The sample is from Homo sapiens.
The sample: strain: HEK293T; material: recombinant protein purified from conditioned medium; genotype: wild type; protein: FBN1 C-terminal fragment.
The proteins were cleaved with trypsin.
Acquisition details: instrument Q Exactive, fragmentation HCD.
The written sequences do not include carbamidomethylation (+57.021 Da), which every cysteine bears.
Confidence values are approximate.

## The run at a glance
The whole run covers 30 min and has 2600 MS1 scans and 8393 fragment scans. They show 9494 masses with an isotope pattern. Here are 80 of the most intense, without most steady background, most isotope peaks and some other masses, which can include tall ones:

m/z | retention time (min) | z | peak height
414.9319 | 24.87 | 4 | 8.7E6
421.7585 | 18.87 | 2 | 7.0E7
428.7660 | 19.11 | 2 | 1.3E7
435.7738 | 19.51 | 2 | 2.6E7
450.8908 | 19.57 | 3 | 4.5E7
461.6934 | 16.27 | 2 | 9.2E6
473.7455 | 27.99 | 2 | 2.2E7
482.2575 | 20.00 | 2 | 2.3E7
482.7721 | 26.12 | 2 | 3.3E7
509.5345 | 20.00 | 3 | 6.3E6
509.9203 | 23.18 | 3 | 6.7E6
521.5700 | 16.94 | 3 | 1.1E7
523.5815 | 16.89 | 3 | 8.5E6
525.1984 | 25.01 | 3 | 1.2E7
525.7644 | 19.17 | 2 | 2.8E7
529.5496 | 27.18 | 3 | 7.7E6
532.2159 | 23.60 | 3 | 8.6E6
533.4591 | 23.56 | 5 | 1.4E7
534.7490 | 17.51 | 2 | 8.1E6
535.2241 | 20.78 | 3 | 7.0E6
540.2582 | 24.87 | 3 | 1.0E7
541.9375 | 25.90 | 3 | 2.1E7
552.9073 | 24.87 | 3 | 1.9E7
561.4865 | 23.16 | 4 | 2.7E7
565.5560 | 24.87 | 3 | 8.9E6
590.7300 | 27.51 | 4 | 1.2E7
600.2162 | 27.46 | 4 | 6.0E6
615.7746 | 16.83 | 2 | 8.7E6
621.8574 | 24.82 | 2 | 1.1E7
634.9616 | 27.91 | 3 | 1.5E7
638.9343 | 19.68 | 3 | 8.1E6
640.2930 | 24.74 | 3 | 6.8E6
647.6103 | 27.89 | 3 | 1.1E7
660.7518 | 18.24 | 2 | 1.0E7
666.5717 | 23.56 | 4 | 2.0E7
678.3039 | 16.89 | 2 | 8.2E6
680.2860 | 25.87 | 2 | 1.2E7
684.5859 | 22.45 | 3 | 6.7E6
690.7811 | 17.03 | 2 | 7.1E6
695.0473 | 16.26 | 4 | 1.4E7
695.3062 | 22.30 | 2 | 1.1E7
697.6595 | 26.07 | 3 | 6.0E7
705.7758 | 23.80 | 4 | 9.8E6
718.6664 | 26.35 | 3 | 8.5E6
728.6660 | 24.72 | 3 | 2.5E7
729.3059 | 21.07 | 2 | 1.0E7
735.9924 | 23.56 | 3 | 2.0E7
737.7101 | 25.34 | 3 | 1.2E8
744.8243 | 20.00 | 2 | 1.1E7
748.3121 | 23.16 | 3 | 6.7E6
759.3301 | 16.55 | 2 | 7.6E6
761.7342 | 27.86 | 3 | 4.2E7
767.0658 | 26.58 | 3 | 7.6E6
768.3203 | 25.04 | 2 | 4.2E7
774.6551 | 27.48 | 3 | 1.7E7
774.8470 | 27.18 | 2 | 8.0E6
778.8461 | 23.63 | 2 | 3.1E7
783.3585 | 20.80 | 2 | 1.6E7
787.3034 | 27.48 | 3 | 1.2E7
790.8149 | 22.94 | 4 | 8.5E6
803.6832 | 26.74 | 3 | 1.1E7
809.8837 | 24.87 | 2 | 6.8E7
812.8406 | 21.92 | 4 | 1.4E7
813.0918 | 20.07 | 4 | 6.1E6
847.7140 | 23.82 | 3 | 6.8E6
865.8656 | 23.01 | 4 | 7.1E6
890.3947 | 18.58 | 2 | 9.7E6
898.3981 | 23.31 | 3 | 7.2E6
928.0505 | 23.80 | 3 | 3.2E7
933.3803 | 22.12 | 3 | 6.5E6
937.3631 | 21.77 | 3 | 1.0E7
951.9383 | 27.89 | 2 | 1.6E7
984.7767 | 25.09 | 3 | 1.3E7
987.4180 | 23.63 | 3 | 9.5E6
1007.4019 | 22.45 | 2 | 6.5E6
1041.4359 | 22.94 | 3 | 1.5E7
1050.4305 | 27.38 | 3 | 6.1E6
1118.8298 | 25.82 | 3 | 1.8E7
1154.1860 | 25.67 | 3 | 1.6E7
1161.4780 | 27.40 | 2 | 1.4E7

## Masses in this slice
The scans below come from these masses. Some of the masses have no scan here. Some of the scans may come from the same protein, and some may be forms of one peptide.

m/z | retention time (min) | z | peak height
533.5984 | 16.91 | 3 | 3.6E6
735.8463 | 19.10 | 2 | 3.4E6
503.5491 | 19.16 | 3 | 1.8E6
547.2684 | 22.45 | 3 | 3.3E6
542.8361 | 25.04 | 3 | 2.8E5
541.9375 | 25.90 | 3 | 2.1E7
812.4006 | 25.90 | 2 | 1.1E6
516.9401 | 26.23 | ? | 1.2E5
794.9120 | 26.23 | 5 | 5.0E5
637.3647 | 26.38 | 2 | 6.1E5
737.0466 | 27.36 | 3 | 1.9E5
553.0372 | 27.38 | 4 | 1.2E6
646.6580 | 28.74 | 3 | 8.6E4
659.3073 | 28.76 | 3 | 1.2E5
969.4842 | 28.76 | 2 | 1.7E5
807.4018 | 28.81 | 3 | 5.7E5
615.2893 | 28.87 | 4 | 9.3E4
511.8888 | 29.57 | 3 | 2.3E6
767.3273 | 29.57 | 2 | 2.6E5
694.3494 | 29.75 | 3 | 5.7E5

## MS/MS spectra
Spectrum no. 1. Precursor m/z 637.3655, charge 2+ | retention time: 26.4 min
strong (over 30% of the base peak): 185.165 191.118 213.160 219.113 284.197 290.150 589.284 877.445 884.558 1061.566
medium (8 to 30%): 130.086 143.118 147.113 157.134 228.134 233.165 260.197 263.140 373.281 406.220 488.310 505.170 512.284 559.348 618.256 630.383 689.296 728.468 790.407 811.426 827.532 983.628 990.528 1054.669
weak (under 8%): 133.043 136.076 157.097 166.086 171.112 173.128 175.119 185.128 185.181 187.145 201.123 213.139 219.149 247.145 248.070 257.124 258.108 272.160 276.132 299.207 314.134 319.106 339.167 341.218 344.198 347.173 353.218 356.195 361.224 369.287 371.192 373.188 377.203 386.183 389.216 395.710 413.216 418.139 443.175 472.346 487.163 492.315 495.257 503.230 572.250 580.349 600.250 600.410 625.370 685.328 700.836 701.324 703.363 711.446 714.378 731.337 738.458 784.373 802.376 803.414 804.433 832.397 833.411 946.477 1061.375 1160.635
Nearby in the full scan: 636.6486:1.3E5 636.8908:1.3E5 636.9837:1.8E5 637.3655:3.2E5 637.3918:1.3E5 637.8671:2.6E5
Match: IVAISCAADILK (prob. 99%)
Source protein: Proteasome adapter and scaffold protein ECM29 (ECPAS, Q5VYK3)
Peaks accounted for:
147.113  y1
260.197  y2
373.281  y3
488.310  y4
559.348  y5
630.383  y6
790.407  y7
395.710  y7++
877.445  y8
990.528  y9
1061.566  y10
1160.635  y11
213.160  b2
284.197  b3
130.086  y1-NH3
185.165  a2
143.118  internal VA-CO
157.134  internal AI-CO
171.112  internal VA
173.128  internal IS-CO
185.128  internal AI
201.123  internal IS
248.070  internal SC
258.108  internal AAD
272.160  internal AIS
319.106  internal SCA
371.192  internal AADI
418.139  internal CAAD
133.043  Imm-C(cam)
Likely co-fragmented peptide: AFAVGVQQVLLK (2+, m/z 636.89): b2 219.113, b3 290.150, b4 389.216, y5 600.410, y6 728.468, y7 827.532, y8 884.558, y9 983.628, y10 1054.669

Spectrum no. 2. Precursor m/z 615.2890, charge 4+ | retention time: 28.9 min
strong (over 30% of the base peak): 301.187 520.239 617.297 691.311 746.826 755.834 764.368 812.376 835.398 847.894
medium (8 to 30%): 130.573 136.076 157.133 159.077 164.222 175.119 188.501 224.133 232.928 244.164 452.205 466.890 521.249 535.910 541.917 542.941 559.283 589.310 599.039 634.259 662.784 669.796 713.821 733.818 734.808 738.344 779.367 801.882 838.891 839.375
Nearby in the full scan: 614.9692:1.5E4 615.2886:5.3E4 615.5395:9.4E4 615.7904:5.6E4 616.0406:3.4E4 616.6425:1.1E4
Match: KDEFPFALEVQTLPQTCDGPK with a calcium ion in place of two protons (+37.947 Da); the site is not settled (prob. 40%)
Source protein: Alpha-2-macroglobulin (A2M, Q7SIH1, Bos taurus), a common contaminant, if the peptide is right
Peaks accounted for:
244.164  y2
301.187  y3
691.311  y12++
755.834  y13++
812.376  y14++
847.894  y15++
520.239  b4
617.297  b5
764.368  b6
835.398  b7
746.826  y13-H2O++
838.891  y15-H2O++
839.375  y15-NH3++

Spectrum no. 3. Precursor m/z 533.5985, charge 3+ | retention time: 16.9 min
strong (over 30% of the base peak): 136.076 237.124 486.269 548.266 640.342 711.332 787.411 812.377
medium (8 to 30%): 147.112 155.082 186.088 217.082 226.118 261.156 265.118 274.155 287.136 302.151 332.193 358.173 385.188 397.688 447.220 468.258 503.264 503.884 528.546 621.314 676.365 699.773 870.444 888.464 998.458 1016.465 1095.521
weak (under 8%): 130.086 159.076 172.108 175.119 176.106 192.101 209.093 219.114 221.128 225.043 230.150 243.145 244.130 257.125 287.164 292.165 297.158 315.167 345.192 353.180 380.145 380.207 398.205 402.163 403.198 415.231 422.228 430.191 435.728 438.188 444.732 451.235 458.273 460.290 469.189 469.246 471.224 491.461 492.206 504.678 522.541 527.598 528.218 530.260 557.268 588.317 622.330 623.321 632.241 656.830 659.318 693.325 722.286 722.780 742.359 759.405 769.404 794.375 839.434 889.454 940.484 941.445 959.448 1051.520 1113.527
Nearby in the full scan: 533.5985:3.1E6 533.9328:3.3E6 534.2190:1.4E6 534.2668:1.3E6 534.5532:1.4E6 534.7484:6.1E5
Match: KTGQAPGFTYTDANK (prob. 99%)
Source protein: Cytochrome c (CYCS, P00004, Equus caballus), a common contaminant
Peaks accounted for:
147.112  y1
261.156  y2
332.193  y3
447.220  y4
548.266  y5
711.332  y6
812.377  y7
959.448  y8
1016.465  y9
1113.527  y10
557.268  y10++
230.150  b2
415.231  b4
486.269  b5
292.165  b6++
640.342  b7
787.411  b8
888.464  b9
444.732  b9++
1051.520  b10
130.086  y1-NH3
243.145  y2-H2O
244.130  y2-NH3
315.167  y3-NH3
430.191  y4-NH3
530.260  y5-H2O
693.325  y6-H2O
794.375  y7-H2O
397.688  y7-H2O++
941.445  y8-H2O
471.224  y8-H2O++
998.458  y9-H2O
1095.521  y10-H2O
398.205  b4-NH3
468.258  b5-H2O
469.246  b5-NH3
622.330  b7-H2O
623.321  b7-NH3
769.404  b8-H2O
870.444  b9-H2O
435.728  b9-H2O++
458.273  a5
527.598  parent-H2O+++
155.082  internal PG
159.076  internal TG
186.088  internal GQ
217.082  internal TD
226.118  internal APG
237.124  internal TY-CO
257.125  internal GQA
265.118  internal TY
287.136  internal TGQ
297.158  internal QAP
302.151  internal PGF
358.173  internal TGQA
380.145  internal YTD
402.163  internal TDAN
403.198  internal PGFT
136.076  Imm-Y

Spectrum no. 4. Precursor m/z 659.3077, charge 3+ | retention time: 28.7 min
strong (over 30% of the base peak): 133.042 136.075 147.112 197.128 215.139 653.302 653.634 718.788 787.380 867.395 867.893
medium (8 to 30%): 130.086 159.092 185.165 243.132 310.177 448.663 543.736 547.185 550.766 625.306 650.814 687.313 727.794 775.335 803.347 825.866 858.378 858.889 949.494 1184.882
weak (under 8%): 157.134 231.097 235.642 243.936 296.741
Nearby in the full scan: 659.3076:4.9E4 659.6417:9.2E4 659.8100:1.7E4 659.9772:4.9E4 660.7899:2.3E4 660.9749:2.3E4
Match: ELCSLASDLSQPDLVYK with a potassium ion in place of a proton (+37.956 Da) (unlocalised) (prob. 40%)
Source protein: Proteasome adapter and scaffold protein ECM29 (ECPAS, Q5VYK3), if the peptide is right
Peaks accounted for:
147.112  y1
310.177  y2
550.766  y9++
687.313  y12++
787.380  y14++
867.395  y15++
243.132  b2
130.086  y1-NH3
858.889  y15-NH3++
858.378  b8-H2O
215.139  a2
653.302  parent-H2O+++
653.634  parent-NH3+++
133.042  Imm-C(cam)
136.075  Imm-Y
867.893  y15++ isotope

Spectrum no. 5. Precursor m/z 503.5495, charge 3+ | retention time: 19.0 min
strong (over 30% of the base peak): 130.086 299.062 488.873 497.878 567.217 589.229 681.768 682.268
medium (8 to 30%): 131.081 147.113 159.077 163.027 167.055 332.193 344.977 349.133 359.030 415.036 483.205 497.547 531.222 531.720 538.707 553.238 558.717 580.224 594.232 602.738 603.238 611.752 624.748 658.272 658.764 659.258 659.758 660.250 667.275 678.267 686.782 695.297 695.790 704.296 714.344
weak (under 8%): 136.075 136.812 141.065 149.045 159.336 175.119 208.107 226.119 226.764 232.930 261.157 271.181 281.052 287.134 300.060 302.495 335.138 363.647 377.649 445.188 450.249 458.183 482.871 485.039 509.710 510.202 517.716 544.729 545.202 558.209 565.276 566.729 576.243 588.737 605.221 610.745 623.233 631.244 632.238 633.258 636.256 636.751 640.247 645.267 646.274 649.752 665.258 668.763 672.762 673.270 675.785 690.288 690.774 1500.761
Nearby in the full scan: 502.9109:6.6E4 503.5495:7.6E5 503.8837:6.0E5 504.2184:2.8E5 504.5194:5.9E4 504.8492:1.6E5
Relative to scan 3, the neutral mass is about 90.15 Da lighter. Shared peaks include that scan's y1, y2 and y3.
Match: TGQAPGFTYTDANK, carrying a calcium ion in place of two protons (+37.947 Da) at an undetermined site (prob. 90%)
Source protein: Cytochrome c (CYCS, P00004, Equus caballus), a common contaminant
Peaks accounted for:
147.113  y1
261.157  y2
131.081  y2++
332.193  y3
576.243  y10++
611.752  y11++
675.785  y12++
704.296  y13++
159.077  b2
287.134  b3
130.086  y1-NH3
603.238  y11-NH3++
667.275  y12-NH3++
695.297  y13-H2O++
695.790  y13-NH3++
141.065  b2-H2O
497.547  parent-H2O+++
497.878  parent-NH3+++
226.119  internal APG
136.075  Imm-Y

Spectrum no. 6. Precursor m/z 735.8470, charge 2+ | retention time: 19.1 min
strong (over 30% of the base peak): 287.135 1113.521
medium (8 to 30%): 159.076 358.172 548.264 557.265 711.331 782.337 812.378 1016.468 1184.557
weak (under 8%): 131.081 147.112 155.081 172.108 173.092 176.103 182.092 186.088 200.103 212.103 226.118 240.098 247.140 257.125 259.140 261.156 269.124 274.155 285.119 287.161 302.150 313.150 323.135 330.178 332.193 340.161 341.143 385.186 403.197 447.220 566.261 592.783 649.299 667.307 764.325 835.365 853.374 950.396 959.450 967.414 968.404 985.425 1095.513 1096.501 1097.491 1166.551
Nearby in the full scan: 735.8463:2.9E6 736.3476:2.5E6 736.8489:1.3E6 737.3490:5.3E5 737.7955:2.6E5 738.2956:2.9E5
Compared with scan 5, the neutral mass is about 37.95 Da lighter. Recurring here: that scan's b2, b3, y1, y2 and y3. Moved by the same mass, divided by the ion's charge: that scan's y10++ to 557.265, y11++ to 592.783.
Match: TGQAPGFTYTDANK (prob. 99%)
Source protein: Cytochrome c (CYCS, P00004, Equus caballus), a common contaminant
Peaks accounted for:
147.112  y1
261.156  y2
332.193  y3
447.220  y4
548.264  y5
711.331  y6
812.378  y7
959.450  y8
1016.468  y9
1113.521  y10
557.265  y10++
1184.557  y11
592.783  y11++
159.076  b2
287.135  b3
358.172  b4
1095.513  y10-H2O
1096.501  y10-NH3
1166.551  y11-H2O
269.124  b3-H2O
340.161  b4-H2O
341.143  b4-NH3
131.081  a2
259.140  a3
330.178  a4
155.081  internal PG
172.108  internal QA-CO
186.088  internal GQ
200.103  internal QA
226.118  internal APG
257.125  internal GQA
302.150  internal PGF
403.197  internal PGFT
566.261  internal PGFTY
667.307  internal PGFTYT

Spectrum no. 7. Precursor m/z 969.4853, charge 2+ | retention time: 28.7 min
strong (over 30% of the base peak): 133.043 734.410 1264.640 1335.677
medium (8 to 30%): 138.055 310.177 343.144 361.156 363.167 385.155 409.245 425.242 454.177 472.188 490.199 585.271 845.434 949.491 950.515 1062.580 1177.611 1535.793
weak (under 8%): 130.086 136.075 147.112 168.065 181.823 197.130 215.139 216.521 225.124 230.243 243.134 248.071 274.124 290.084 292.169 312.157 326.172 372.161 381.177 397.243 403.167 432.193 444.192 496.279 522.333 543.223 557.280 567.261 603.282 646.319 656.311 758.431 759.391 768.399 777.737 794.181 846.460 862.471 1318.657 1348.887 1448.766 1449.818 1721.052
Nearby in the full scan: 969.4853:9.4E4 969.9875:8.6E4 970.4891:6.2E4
Match: ELCSLASDLSQPDLVYK (prob. 99%)
Source protein: Proteasome adapter and scaffold protein ECM29 (ECPAS, Q5VYK3)
Peaks accounted for:
147.112  y1
310.177  y2
409.245  y3
522.333  y4
734.410  y6
862.471  y7
949.491  y8
1062.580  y9
1177.611  y10
1264.640  y11
1335.677  y12
1448.766  y13
1535.793  y14
768.399  y14++
243.134  b2
403.167  b3
490.199  b4
603.282  b5
130.086  y1-NH3
292.169  y2-H2O
845.434  y7-NH3
1318.657  y12-NH3
759.391  y14-H2O++
225.124  b2-H2O
385.155  b3-H2O
472.188  b4-H2O
585.271  b5-H2O
656.311  b6-H2O
215.139  a2
248.071  internal CS
274.124  internal LC
326.172  internal PDL
343.144  internal LCS-H2O
361.156  internal LCS
425.242  internal PDLV
432.193  internal CSLA
133.043  Imm-C(cam)
136.075  Imm-Y

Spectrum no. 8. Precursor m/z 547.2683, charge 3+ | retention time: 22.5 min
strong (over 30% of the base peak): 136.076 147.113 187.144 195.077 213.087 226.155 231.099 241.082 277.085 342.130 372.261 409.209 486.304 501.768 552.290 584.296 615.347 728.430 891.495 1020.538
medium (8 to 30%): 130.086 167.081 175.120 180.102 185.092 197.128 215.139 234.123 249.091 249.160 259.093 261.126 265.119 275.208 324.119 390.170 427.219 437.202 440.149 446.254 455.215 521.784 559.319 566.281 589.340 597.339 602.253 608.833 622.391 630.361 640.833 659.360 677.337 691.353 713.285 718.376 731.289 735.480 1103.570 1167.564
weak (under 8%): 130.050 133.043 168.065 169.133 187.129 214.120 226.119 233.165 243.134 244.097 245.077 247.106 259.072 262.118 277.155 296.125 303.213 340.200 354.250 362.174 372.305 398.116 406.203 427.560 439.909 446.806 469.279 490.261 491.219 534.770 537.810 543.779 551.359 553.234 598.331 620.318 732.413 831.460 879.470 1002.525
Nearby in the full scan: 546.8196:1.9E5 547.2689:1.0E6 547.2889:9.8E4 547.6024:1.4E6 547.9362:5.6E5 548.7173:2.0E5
Match: EETLM(ox)EYLENPKK (prob. 99%)
Source protein: Cytochrome c (CYCS, P00004, Equus caballus), a common contaminant
Peaks accounted for:
147.113  y1
275.208  y2
372.261  y3
486.304  y4
615.347  y5
728.430  y6
891.495  y7
446.254  y7++
1020.538  y8
1167.564  y9
584.296  y9++
640.833  y10++
427.560  y10+++
691.353  y11++
259.093  b2
130.086  y1-NH3
354.250  y3-H2O
469.279  y4-NH3
597.339  y5-H2O
1002.525  y8-H2O
501.768  y8-H2O++
1103.570  y9-CH4SO
552.290  y9-CH4SO++
608.833  y10-CH4SO++
659.360  y11-CH4SO++
241.082  b2-H2O
342.130  b3-H2O
455.215  b4-H2O
602.253  b5-H2O
731.289  b6-H2O
231.099  a2
187.144  internal TL-CO
197.128  internal TL-H2O
215.139  internal TL
226.155  internal PK
243.134  internal LE
249.091  internal M(ox)E-CO
249.160  internal YL-CO
261.126  internal LM(ox)
277.085  internal M(ox)E
277.155  internal YL
340.200  internal NPK
362.174  internal TLM(ox)
390.170  internal LM(ox)E
440.149  internal M(ox)EY
491.219  internal ETLM(ox)
553.234  internal LM(ox)EY
136.076  Imm-Y

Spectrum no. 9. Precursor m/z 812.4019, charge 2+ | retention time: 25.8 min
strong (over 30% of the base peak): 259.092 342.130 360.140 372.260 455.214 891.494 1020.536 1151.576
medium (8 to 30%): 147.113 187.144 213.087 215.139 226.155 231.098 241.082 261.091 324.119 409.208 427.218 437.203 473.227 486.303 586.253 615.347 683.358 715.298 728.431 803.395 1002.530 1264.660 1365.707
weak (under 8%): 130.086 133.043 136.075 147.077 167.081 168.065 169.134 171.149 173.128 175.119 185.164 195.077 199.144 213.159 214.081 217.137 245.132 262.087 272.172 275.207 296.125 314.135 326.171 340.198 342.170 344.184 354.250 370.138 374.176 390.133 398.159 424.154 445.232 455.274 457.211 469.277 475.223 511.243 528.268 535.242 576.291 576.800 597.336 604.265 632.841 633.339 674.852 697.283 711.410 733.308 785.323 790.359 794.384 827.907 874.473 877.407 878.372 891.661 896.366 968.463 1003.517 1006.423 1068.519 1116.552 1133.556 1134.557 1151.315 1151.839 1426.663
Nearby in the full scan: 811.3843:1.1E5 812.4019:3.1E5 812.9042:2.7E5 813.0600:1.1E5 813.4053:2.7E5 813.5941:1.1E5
Compared with scan 8, this peptide measures about 15.99 Da lighter. Shared peaks include scan 8's y1, y2, y3, y4, y5, y6, y7 and y8. Moved by the same mass, divided by the ion's charge: that scan's y9 to 1151.576, y9++ to 576.291, y11++ to 683.358.
Match: EETLMEYLENPKK (prob. 99%)
Source protein: Cytochrome c (CYCS, P00004, Equus caballus), a common contaminant
Peaks accounted for:
147.113  y1
275.207  y2
372.260  y3
486.303  y4
615.347  y5
728.431  y6
891.494  y7
1020.536  y8
1151.576  y9
576.291  y9++
1264.660  y10
1365.707  y11
683.358  y11++
259.092  b2
360.140  b3
473.227  b4
604.265  b5
733.308  b6
896.366  b7
130.086  y1-NH3
354.250  y3-H2O
469.277  y4-NH3
597.336  y5-H2O
711.410  y6-NH3
874.473  y7-NH3
1002.530  y8-H2O
1003.517  y8-NH3
1133.556  y9-H2O
1134.557  y9-NH3
241.082  b2-H2O
342.130  b3-H2O
455.214  b4-H2O
586.253  b5-H2O
715.298  b6-H2O
231.098  a2
445.232  a4
803.395  parent-H2O++
187.144  internal TL-CO
215.139  internal TL
217.137  internal LM-CO
226.155  internal PK
245.132  internal LM
261.091  internal ME
326.171  internal ETL-H2O
340.198  internal NPK
344.184  internal ETL
374.176  internal LME
424.154  internal MEY
475.223  internal ETLM
535.242  internal EYLE
136.075  Imm-Y

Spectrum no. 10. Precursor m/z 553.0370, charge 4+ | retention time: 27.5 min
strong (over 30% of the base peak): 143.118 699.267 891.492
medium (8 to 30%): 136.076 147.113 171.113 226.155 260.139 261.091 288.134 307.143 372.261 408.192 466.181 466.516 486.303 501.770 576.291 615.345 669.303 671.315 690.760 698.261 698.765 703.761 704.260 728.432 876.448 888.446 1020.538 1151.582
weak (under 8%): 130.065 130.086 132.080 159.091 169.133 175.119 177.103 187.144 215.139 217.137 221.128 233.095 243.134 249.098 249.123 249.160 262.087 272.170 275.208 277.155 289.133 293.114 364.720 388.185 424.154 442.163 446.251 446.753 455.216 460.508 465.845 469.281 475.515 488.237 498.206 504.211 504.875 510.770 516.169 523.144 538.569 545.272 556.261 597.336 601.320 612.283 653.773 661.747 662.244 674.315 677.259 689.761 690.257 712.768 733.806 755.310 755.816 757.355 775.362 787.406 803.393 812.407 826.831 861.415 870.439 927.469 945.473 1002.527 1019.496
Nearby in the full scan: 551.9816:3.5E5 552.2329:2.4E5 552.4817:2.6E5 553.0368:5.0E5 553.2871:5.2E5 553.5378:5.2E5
Relative to scan 9, this peptide measures about 585.33 Da heavier. Recurring here: scan 9's y3, y4, y5, y6, y7, y8, y9 and y9++. Shifted by that mass: scan 9's b3 to 945.473 (b8 here).
Match: GITWKEETLMEYLENPKK (prob. 99%)
Source protein: Cytochrome c (CYCS, P00004, Equus caballus), a common contaminant
Peaks accounted for:
147.113  y1
275.208  y2
372.261  y3
486.303  y4
615.345  y5
728.432  y6
364.720  y6++
891.492  y7
446.251  y7++
1020.538  y8
510.770  y8++
1151.582  y9
576.291  y9++
812.407  y13++
876.448  y14++
171.113  b2
945.473  b8
130.086  y1-NH3
469.281  y4-NH3
597.336  y5-H2O
1002.527  y8-H2O
501.770  y8-H2O++
803.393  y13-H2O++
927.469  b8-H2O
143.118  a2
187.144  internal IT-CO
215.139  internal IT
226.155  internal PK
233.095  internal ME-CO
243.134  internal LE
249.160  internal YL-CO
260.139  internal TW-CO
261.091  internal ME
277.155  internal YL
288.134  internal TW
293.114  internal EY
424.154  internal MEY
488.237  internal KEET
545.272  internal TWKE
136.076  Imm-Y
159.091  Imm-W
446.753  y7++ isotope

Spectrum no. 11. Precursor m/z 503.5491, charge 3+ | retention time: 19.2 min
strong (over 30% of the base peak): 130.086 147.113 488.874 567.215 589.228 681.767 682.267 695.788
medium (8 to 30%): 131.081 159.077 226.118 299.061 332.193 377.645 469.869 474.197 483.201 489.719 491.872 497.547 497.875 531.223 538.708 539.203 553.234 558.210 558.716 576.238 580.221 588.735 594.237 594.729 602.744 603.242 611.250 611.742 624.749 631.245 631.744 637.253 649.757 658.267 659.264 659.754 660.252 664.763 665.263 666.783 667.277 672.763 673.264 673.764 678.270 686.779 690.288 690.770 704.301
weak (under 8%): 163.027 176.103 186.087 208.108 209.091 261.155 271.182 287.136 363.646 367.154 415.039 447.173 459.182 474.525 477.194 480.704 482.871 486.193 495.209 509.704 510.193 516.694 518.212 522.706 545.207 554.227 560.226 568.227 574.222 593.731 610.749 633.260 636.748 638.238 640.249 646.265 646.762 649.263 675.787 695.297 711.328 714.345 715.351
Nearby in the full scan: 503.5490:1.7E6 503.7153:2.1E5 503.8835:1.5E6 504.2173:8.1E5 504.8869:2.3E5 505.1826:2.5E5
Same precursor as scan 5 and at about the same time. The peaks in common include that scan's b3, y1, y2, y2++, y3, y10++, y12++ and y13++.
Match: TGQAPGFTYTDANK with a calcium ion in place of two protons (+37.947 Da); the site is not settled (prob. 90%)
Source protein: Cytochrome c (CYCS, P00004, Equus caballus), a common contaminant
Peaks accounted for:
147.113  y1
261.155  y2
131.081  y2++
332.193  y3
576.238  y10++
675.787  y12++
704.301  y13++
469.869  y13+++
159.077  b2
287.136  b3
130.086  y1-NH3
603.242  y11-NH3++
666.783  y12-H2O++
667.277  y12-NH3++
695.297  y13-H2O++
695.788  y13-NH3++
497.547  parent-H2O+++
497.875  parent-NH3+++
226.118  internal APG

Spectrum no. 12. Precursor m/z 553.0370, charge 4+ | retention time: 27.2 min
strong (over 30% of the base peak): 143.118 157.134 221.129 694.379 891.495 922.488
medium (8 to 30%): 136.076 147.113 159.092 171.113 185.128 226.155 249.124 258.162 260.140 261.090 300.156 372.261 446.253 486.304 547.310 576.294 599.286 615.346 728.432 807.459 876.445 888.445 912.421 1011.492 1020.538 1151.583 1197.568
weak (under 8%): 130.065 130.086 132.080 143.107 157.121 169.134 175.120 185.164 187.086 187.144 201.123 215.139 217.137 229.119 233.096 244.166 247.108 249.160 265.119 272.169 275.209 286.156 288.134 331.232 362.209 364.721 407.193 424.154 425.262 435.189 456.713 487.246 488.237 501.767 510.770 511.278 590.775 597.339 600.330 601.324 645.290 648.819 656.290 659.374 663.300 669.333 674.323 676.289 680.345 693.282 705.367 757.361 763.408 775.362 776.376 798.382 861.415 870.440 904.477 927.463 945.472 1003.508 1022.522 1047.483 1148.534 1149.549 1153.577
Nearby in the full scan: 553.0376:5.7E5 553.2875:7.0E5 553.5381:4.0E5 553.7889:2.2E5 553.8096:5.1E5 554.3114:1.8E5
Same precursor as scan 10 and at about the same time. The peaks in common include scan 10's y6++, y7, y7++, y8, y8++, y9, y9++ and y14++.
Match: GITWKEETLMEYLENPKK (prob. 99%)
Source protein: Cytochrome c (CYCS, P00004, Equus caballus), a common contaminant
Peaks accounted for:
147.113  y1
275.209  y2
372.261  y3
486.304  y4
615.346  y5
728.432  y6
364.721  y6++
891.495  y7
446.253  y7++
1020.538  y8
510.770  y8++
1151.583  y9
576.294  y9++
876.445  y14++
680.345  y16+++
171.113  b2
945.472  b8
130.086  y1-NH3
597.339  y5-H2O
1003.508  y8-NH3
501.767  y8-H2O++
1011.492  y16-NH3++
927.463  b8-H2O
143.118  a2
244.166  a3
424.154  internal MEY
488.237  internal KEET
136.076  Imm-Y
159.092  Imm-W
Likely co-fragmented peptide: TFLVWVNEEDHLR (3+, m/z 553.28): y1 175.120, b2 249.124, b3 362.209, y3 425.262, y5 669.333, y7 912.421, y9 1197.568

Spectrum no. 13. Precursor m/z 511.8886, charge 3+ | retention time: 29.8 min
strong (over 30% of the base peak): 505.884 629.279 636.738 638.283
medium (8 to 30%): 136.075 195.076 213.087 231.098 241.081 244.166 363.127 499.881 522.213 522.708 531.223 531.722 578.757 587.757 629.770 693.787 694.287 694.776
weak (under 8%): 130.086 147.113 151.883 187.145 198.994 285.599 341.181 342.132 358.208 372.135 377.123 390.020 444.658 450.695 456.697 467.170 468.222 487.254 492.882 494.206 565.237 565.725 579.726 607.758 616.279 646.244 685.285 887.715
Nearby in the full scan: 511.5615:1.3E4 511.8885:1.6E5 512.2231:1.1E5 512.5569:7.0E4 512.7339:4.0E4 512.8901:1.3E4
Against scan 9, this peptide measures about 90.15 Da lighter. The peaks in common include scan 9's y1. Shifted by that mass, divided by the ion's charge: scan 9's y6 to 638.283 (y5 here), y9++ to 531.223 (y8++ here).
Match: EETLMEYLENPK with a calcium ion in place of two protons (+37.947 Da) (unlocalised) (prob. 90%)
Source protein: Cytochrome c (CYCS, P00004, Equus caballus), a common contaminant
Peaks accounted for:
147.113  y1
244.166  y2
358.208  y3
638.283  y5
531.223  y8++
587.757  y9++
130.086  y1-NH3
341.181  y3-NH3
456.697  y7-H2O++
522.213  y8-H2O++
522.708  y8-NH3++
578.757  y9-H2O++
629.279  y10-H2O++
629.770  y10-NH3++
694.287  y11-NH3++
241.081  b2-H2O
342.132  b3-H2O
231.098  a2
505.884  parent-H2O+++
136.075  Imm-Y

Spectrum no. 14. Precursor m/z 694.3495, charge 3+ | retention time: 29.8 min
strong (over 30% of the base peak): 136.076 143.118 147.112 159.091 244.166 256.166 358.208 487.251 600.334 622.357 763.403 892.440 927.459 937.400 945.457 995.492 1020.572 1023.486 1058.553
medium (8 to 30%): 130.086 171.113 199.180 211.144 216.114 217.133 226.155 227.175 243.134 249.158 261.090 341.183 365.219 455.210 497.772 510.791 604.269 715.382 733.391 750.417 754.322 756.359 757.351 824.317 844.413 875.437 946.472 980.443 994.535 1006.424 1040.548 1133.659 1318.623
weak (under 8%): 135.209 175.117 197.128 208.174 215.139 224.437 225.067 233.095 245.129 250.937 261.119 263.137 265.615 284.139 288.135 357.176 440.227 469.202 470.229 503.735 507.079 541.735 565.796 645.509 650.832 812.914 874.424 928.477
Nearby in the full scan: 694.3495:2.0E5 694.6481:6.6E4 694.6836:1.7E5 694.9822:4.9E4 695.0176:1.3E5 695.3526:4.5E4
Compared with scan 10, the neutral mass is about 128.09 Da lighter. Shared peaks include scan 10's b2, b8 and y1. Moved by the same mass: scan 10's y3 to 244.166 (y2 here), y4 to 358.208 (y3 here), y5 to 487.251 (y4 here), y6 to 600.334 (y5 here), y7 to 763.403 (y6 here).
Match: GITWKEETLMEYLENPK (prob. 99%)
Source protein: Cytochrome c (CYCS, P00004, Equus caballus), a common contaminant
Peaks accounted for:
147.112  y1
244.166  y2
358.208  y3
487.251  y4
600.334  y5
763.403  y6
892.440  y7
1023.486  y8
171.113  b2
715.382  b6
844.413  b7
945.457  b8
1058.553  b9
1318.623  b11
130.086  y1-NH3
226.155  y2-H2O
341.183  y3-NH3
470.229  y4-NH3
874.424  y7-H2O
503.735  y8-NH3++
440.227  b4-H2O
927.459  b8-H2O
1040.548  b9-H2O
143.118  a2
197.128  internal IT-H2O
215.139  internal IT
233.095  internal ME-CO
243.134  internal LE
245.129  internal LM
261.090  internal ME
288.135  internal TW
357.176  internal LEN
136.076  Imm-Y
159.091  Imm-W

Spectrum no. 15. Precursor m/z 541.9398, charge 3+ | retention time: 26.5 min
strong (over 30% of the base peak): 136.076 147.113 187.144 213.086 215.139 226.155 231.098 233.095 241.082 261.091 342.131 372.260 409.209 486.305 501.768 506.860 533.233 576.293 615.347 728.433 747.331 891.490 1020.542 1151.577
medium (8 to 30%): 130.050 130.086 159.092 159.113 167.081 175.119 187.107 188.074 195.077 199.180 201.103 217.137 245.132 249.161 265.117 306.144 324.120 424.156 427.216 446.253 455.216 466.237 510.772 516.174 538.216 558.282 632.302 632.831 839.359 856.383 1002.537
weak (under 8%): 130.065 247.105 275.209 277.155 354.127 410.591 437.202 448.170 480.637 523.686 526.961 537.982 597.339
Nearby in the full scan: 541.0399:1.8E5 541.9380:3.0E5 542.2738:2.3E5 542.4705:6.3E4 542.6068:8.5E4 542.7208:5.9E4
Same neutral mass as scan 9, at another charge. The peaks in common include scan 9's y3, y4, y5, y6, y7, y8, y9 and y9++.
Match: EETLMEYLENPKK (prob. 90%)
Source protein: Cytochrome c (CYCS, P00004, Equus caballus), a common contaminant
Peaks accounted for:
147.113  y1
275.209  y2
372.260  y3
486.305  y4
615.347  y5
728.433  y6
891.490  y7
446.253  y7++
1020.542  y8
510.772  y8++
1151.577  y9
576.293  y9++
632.831  y10++
130.086  y1-NH3
597.339  y5-H2O
1002.537  y8-H2O
501.768  y8-H2O++
241.082  b2-H2O
342.131  b3-H2O
455.216  b4-H2O
231.098  a2
187.144  internal TL-CO
215.139  internal TL
217.137  internal LM-CO
226.155  internal PK
233.095  internal ME-CO
245.132  internal LM
249.161  internal YL-CO
261.091  internal ME
277.155  internal YL
424.156  internal MEY
136.076  Imm-Y

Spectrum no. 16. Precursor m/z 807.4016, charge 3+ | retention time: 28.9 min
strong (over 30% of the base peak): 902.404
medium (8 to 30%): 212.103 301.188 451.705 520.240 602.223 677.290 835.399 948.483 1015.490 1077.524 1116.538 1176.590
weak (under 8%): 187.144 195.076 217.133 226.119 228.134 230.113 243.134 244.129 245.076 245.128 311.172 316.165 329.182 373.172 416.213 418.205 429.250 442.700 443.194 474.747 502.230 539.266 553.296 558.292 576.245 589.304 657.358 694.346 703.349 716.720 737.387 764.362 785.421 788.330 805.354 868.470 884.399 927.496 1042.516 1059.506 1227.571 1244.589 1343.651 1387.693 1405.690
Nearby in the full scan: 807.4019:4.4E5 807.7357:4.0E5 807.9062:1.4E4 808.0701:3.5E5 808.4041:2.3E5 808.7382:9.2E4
Match: KDEFPFALEVQTLPQTCDGPK (prob. 99%)
Source protein: Alpha-2-macroglobulin (A2M, Q7SIH1, Bos taurus), a common contaminant
Peaks accounted for:
301.188  y3
416.213  y4
576.245  y5
677.290  y6
805.354  y7
902.404  y8
451.705  y8++
1015.490  y9
1116.538  y10
1244.589  y11
1343.651  y12
244.129  b2
373.172  b3
520.240  b4
764.362  b6
835.399  b7
418.205  b7++
948.483  b8
474.747  b8++
1077.524  b9
539.266  b9++
1176.590  b10
1405.690  b12
703.349  b12++
788.330  y7-NH3
884.399  y8-H2O
442.700  y8-H2O++
443.194  y8-NH3++
1227.571  y11-NH3
226.119  b2-H2O
502.230  b4-H2O
1059.506  b9-H2O
1387.693  b12-H2O
694.346  b12-H2O++
212.103  internal QT-H2O
217.133  internal FP-CO
228.134  internal VQ
230.113  internal QT
243.134  internal LE
245.076  internal DE
245.128  internal FP
311.172  internal VQT-H2O
316.165  internal PFA
329.182  internal VQT
429.250  internal PFAL
558.292  internal PFALE
602.223  internal PQTCD
657.358  internal PFALEV

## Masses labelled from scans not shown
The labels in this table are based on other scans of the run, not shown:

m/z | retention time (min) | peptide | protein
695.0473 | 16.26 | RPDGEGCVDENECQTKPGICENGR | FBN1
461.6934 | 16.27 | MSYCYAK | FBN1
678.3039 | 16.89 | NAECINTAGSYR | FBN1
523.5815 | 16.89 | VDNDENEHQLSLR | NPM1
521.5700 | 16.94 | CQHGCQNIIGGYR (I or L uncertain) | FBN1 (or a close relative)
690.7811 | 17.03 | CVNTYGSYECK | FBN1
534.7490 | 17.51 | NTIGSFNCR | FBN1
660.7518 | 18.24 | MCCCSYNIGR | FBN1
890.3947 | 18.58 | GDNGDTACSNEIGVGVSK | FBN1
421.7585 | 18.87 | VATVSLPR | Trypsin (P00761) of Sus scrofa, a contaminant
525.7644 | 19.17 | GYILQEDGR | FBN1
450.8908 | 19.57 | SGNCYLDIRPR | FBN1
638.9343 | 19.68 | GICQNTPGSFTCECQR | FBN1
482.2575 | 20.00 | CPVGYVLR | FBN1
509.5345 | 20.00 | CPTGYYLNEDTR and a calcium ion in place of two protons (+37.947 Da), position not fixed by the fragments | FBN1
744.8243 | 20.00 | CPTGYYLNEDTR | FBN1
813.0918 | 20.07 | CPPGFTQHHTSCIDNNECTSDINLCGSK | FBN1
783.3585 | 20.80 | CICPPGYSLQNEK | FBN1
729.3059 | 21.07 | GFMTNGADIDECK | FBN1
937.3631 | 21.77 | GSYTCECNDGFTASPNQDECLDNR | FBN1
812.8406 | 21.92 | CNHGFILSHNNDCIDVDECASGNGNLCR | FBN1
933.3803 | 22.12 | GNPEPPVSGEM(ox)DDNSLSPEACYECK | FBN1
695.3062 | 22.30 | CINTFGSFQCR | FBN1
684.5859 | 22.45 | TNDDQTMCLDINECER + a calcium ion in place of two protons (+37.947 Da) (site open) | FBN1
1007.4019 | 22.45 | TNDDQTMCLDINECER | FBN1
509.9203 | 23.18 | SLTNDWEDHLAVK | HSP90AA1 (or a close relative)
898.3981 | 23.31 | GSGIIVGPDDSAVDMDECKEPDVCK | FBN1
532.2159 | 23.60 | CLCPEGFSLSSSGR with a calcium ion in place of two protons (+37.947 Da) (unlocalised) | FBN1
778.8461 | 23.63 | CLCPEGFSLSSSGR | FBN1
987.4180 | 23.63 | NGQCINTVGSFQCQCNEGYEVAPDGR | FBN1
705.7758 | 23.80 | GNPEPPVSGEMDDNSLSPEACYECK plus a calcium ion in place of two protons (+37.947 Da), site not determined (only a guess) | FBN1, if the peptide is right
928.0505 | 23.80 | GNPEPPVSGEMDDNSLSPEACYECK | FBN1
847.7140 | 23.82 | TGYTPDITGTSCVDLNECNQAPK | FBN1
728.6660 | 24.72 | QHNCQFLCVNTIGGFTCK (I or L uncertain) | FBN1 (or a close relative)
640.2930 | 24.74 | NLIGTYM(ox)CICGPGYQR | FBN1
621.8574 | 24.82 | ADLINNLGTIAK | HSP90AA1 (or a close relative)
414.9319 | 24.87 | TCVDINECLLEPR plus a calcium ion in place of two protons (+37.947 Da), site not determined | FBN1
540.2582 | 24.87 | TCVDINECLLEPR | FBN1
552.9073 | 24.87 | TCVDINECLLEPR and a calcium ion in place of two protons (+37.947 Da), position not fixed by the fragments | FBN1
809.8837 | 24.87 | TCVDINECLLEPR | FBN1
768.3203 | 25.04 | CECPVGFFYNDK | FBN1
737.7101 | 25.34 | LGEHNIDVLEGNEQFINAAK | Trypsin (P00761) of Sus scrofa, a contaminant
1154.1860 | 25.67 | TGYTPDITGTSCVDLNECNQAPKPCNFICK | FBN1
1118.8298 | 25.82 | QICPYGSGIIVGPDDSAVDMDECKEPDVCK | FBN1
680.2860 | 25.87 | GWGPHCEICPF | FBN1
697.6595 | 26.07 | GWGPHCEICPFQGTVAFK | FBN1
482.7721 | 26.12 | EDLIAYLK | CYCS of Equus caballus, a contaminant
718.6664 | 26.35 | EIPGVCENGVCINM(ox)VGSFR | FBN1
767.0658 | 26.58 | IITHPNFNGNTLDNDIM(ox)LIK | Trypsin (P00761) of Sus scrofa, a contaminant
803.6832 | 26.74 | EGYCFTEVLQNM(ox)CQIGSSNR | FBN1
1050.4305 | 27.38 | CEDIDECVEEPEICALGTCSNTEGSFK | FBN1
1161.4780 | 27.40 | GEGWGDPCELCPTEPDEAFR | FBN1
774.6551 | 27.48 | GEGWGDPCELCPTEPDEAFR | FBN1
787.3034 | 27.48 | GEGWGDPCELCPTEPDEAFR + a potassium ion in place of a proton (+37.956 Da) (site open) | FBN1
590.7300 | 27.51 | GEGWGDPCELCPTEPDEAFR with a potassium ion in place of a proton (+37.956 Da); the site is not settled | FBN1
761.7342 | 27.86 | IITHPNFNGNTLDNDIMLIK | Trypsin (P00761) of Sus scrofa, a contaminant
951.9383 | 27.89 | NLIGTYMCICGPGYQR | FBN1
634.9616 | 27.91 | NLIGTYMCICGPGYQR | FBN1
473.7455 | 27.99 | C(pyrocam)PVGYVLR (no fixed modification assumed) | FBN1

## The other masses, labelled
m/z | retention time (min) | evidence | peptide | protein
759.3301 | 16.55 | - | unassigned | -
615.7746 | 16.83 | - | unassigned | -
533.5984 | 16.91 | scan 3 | KTGQAPGFTYTDANK | CYCS of Equus caballus, a contaminant
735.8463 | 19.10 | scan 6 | TGQAPGFTYTDANK | CYCS of Equus caballus, a contaminant
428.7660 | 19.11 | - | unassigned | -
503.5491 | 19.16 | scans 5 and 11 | TGQAPGFTYTDANK with a calcium ion in place of two protons (+37.947 Da); the site is not settled | CYCS of Equus caballus, a contaminant
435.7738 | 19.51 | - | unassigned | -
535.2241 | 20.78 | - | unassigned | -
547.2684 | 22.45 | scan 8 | EETLM(ox)EYLENPKK | CYCS of Equus caballus, a contaminant
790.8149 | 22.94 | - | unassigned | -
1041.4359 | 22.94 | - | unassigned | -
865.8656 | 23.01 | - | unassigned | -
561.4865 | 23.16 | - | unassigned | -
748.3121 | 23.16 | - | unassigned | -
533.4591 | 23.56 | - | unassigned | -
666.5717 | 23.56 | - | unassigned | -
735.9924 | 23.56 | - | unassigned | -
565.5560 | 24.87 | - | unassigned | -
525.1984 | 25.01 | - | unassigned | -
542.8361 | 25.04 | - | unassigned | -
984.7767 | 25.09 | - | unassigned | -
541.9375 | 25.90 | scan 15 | EETLMEYLENPKK | CYCS of Equus caballus, a contaminant
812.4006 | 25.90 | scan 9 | EETLMEYLENPKK | CYCS of Equus caballus, a contaminant
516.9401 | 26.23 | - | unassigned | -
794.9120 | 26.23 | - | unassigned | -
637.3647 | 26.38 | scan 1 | IVAISCAADILK | ECPAS
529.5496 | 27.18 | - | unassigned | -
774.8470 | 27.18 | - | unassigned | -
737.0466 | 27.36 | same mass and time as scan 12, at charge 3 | GITWKEETLMEYLENPKK | CYCS of Equus caballus, a contaminant
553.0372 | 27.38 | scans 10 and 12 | GITWKEETLMEYLENPKK | CYCS of Equus caballus, a contaminant
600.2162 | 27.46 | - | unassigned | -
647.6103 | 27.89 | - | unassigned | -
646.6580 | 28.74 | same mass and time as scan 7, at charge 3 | ELCSLASDLSQPDLVYK | ECPAS
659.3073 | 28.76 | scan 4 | ELCSLASDLSQPDLVYK and a potassium ion in place of a proton (+37.956 Da), position not fixed by the fragments (only a guess) | ECPAS, if the peptide is right
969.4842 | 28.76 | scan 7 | ELCSLASDLSQPDLVYK | ECPAS
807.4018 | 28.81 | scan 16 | KDEFPFALEVQTLPQTCDGPK | A2M of Bos taurus, a contaminant
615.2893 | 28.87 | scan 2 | KDEFPFALEVQTLPQTCDGPK, carrying a calcium ion in place of two protons (+37.947 Da) at an undetermined site (only a guess) | A2M of Bos taurus, a contaminant, if the peptide is right
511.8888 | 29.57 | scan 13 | EETLMEYLENPK and a calcium ion in place of two protons (+37.947 Da), position not fixed by the fragments | CYCS of Equus caballus, a contaminant
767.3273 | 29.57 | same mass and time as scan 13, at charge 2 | EETLMEYLENPK, carrying a calcium ion in place of two protons (+37.947 Da) at an undetermined site | CYCS of Equus caballus, a contaminant
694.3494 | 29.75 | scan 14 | GITWKEETLMEYLENPK | CYCS of Equus caballus, a contaminant

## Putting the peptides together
- Scans 1 and 7: 2 peptides of Proteasome adapter and scaffold protein ECM29 (ECPAS, Q5VYK3). These scans cover residues 1068-1084 and 1633-1644 of its 1845 residues. Scan 4 may belong here too.
- Scans 3, 5, 6, 8, 9, 10, 11, 12, 13, 14 and 15: 6 peptides of Cytochrome c (CYCS, P00004, Equus caballus), a common contaminant. These scans cover residues 40-54 and 57-74 of its 105 residues.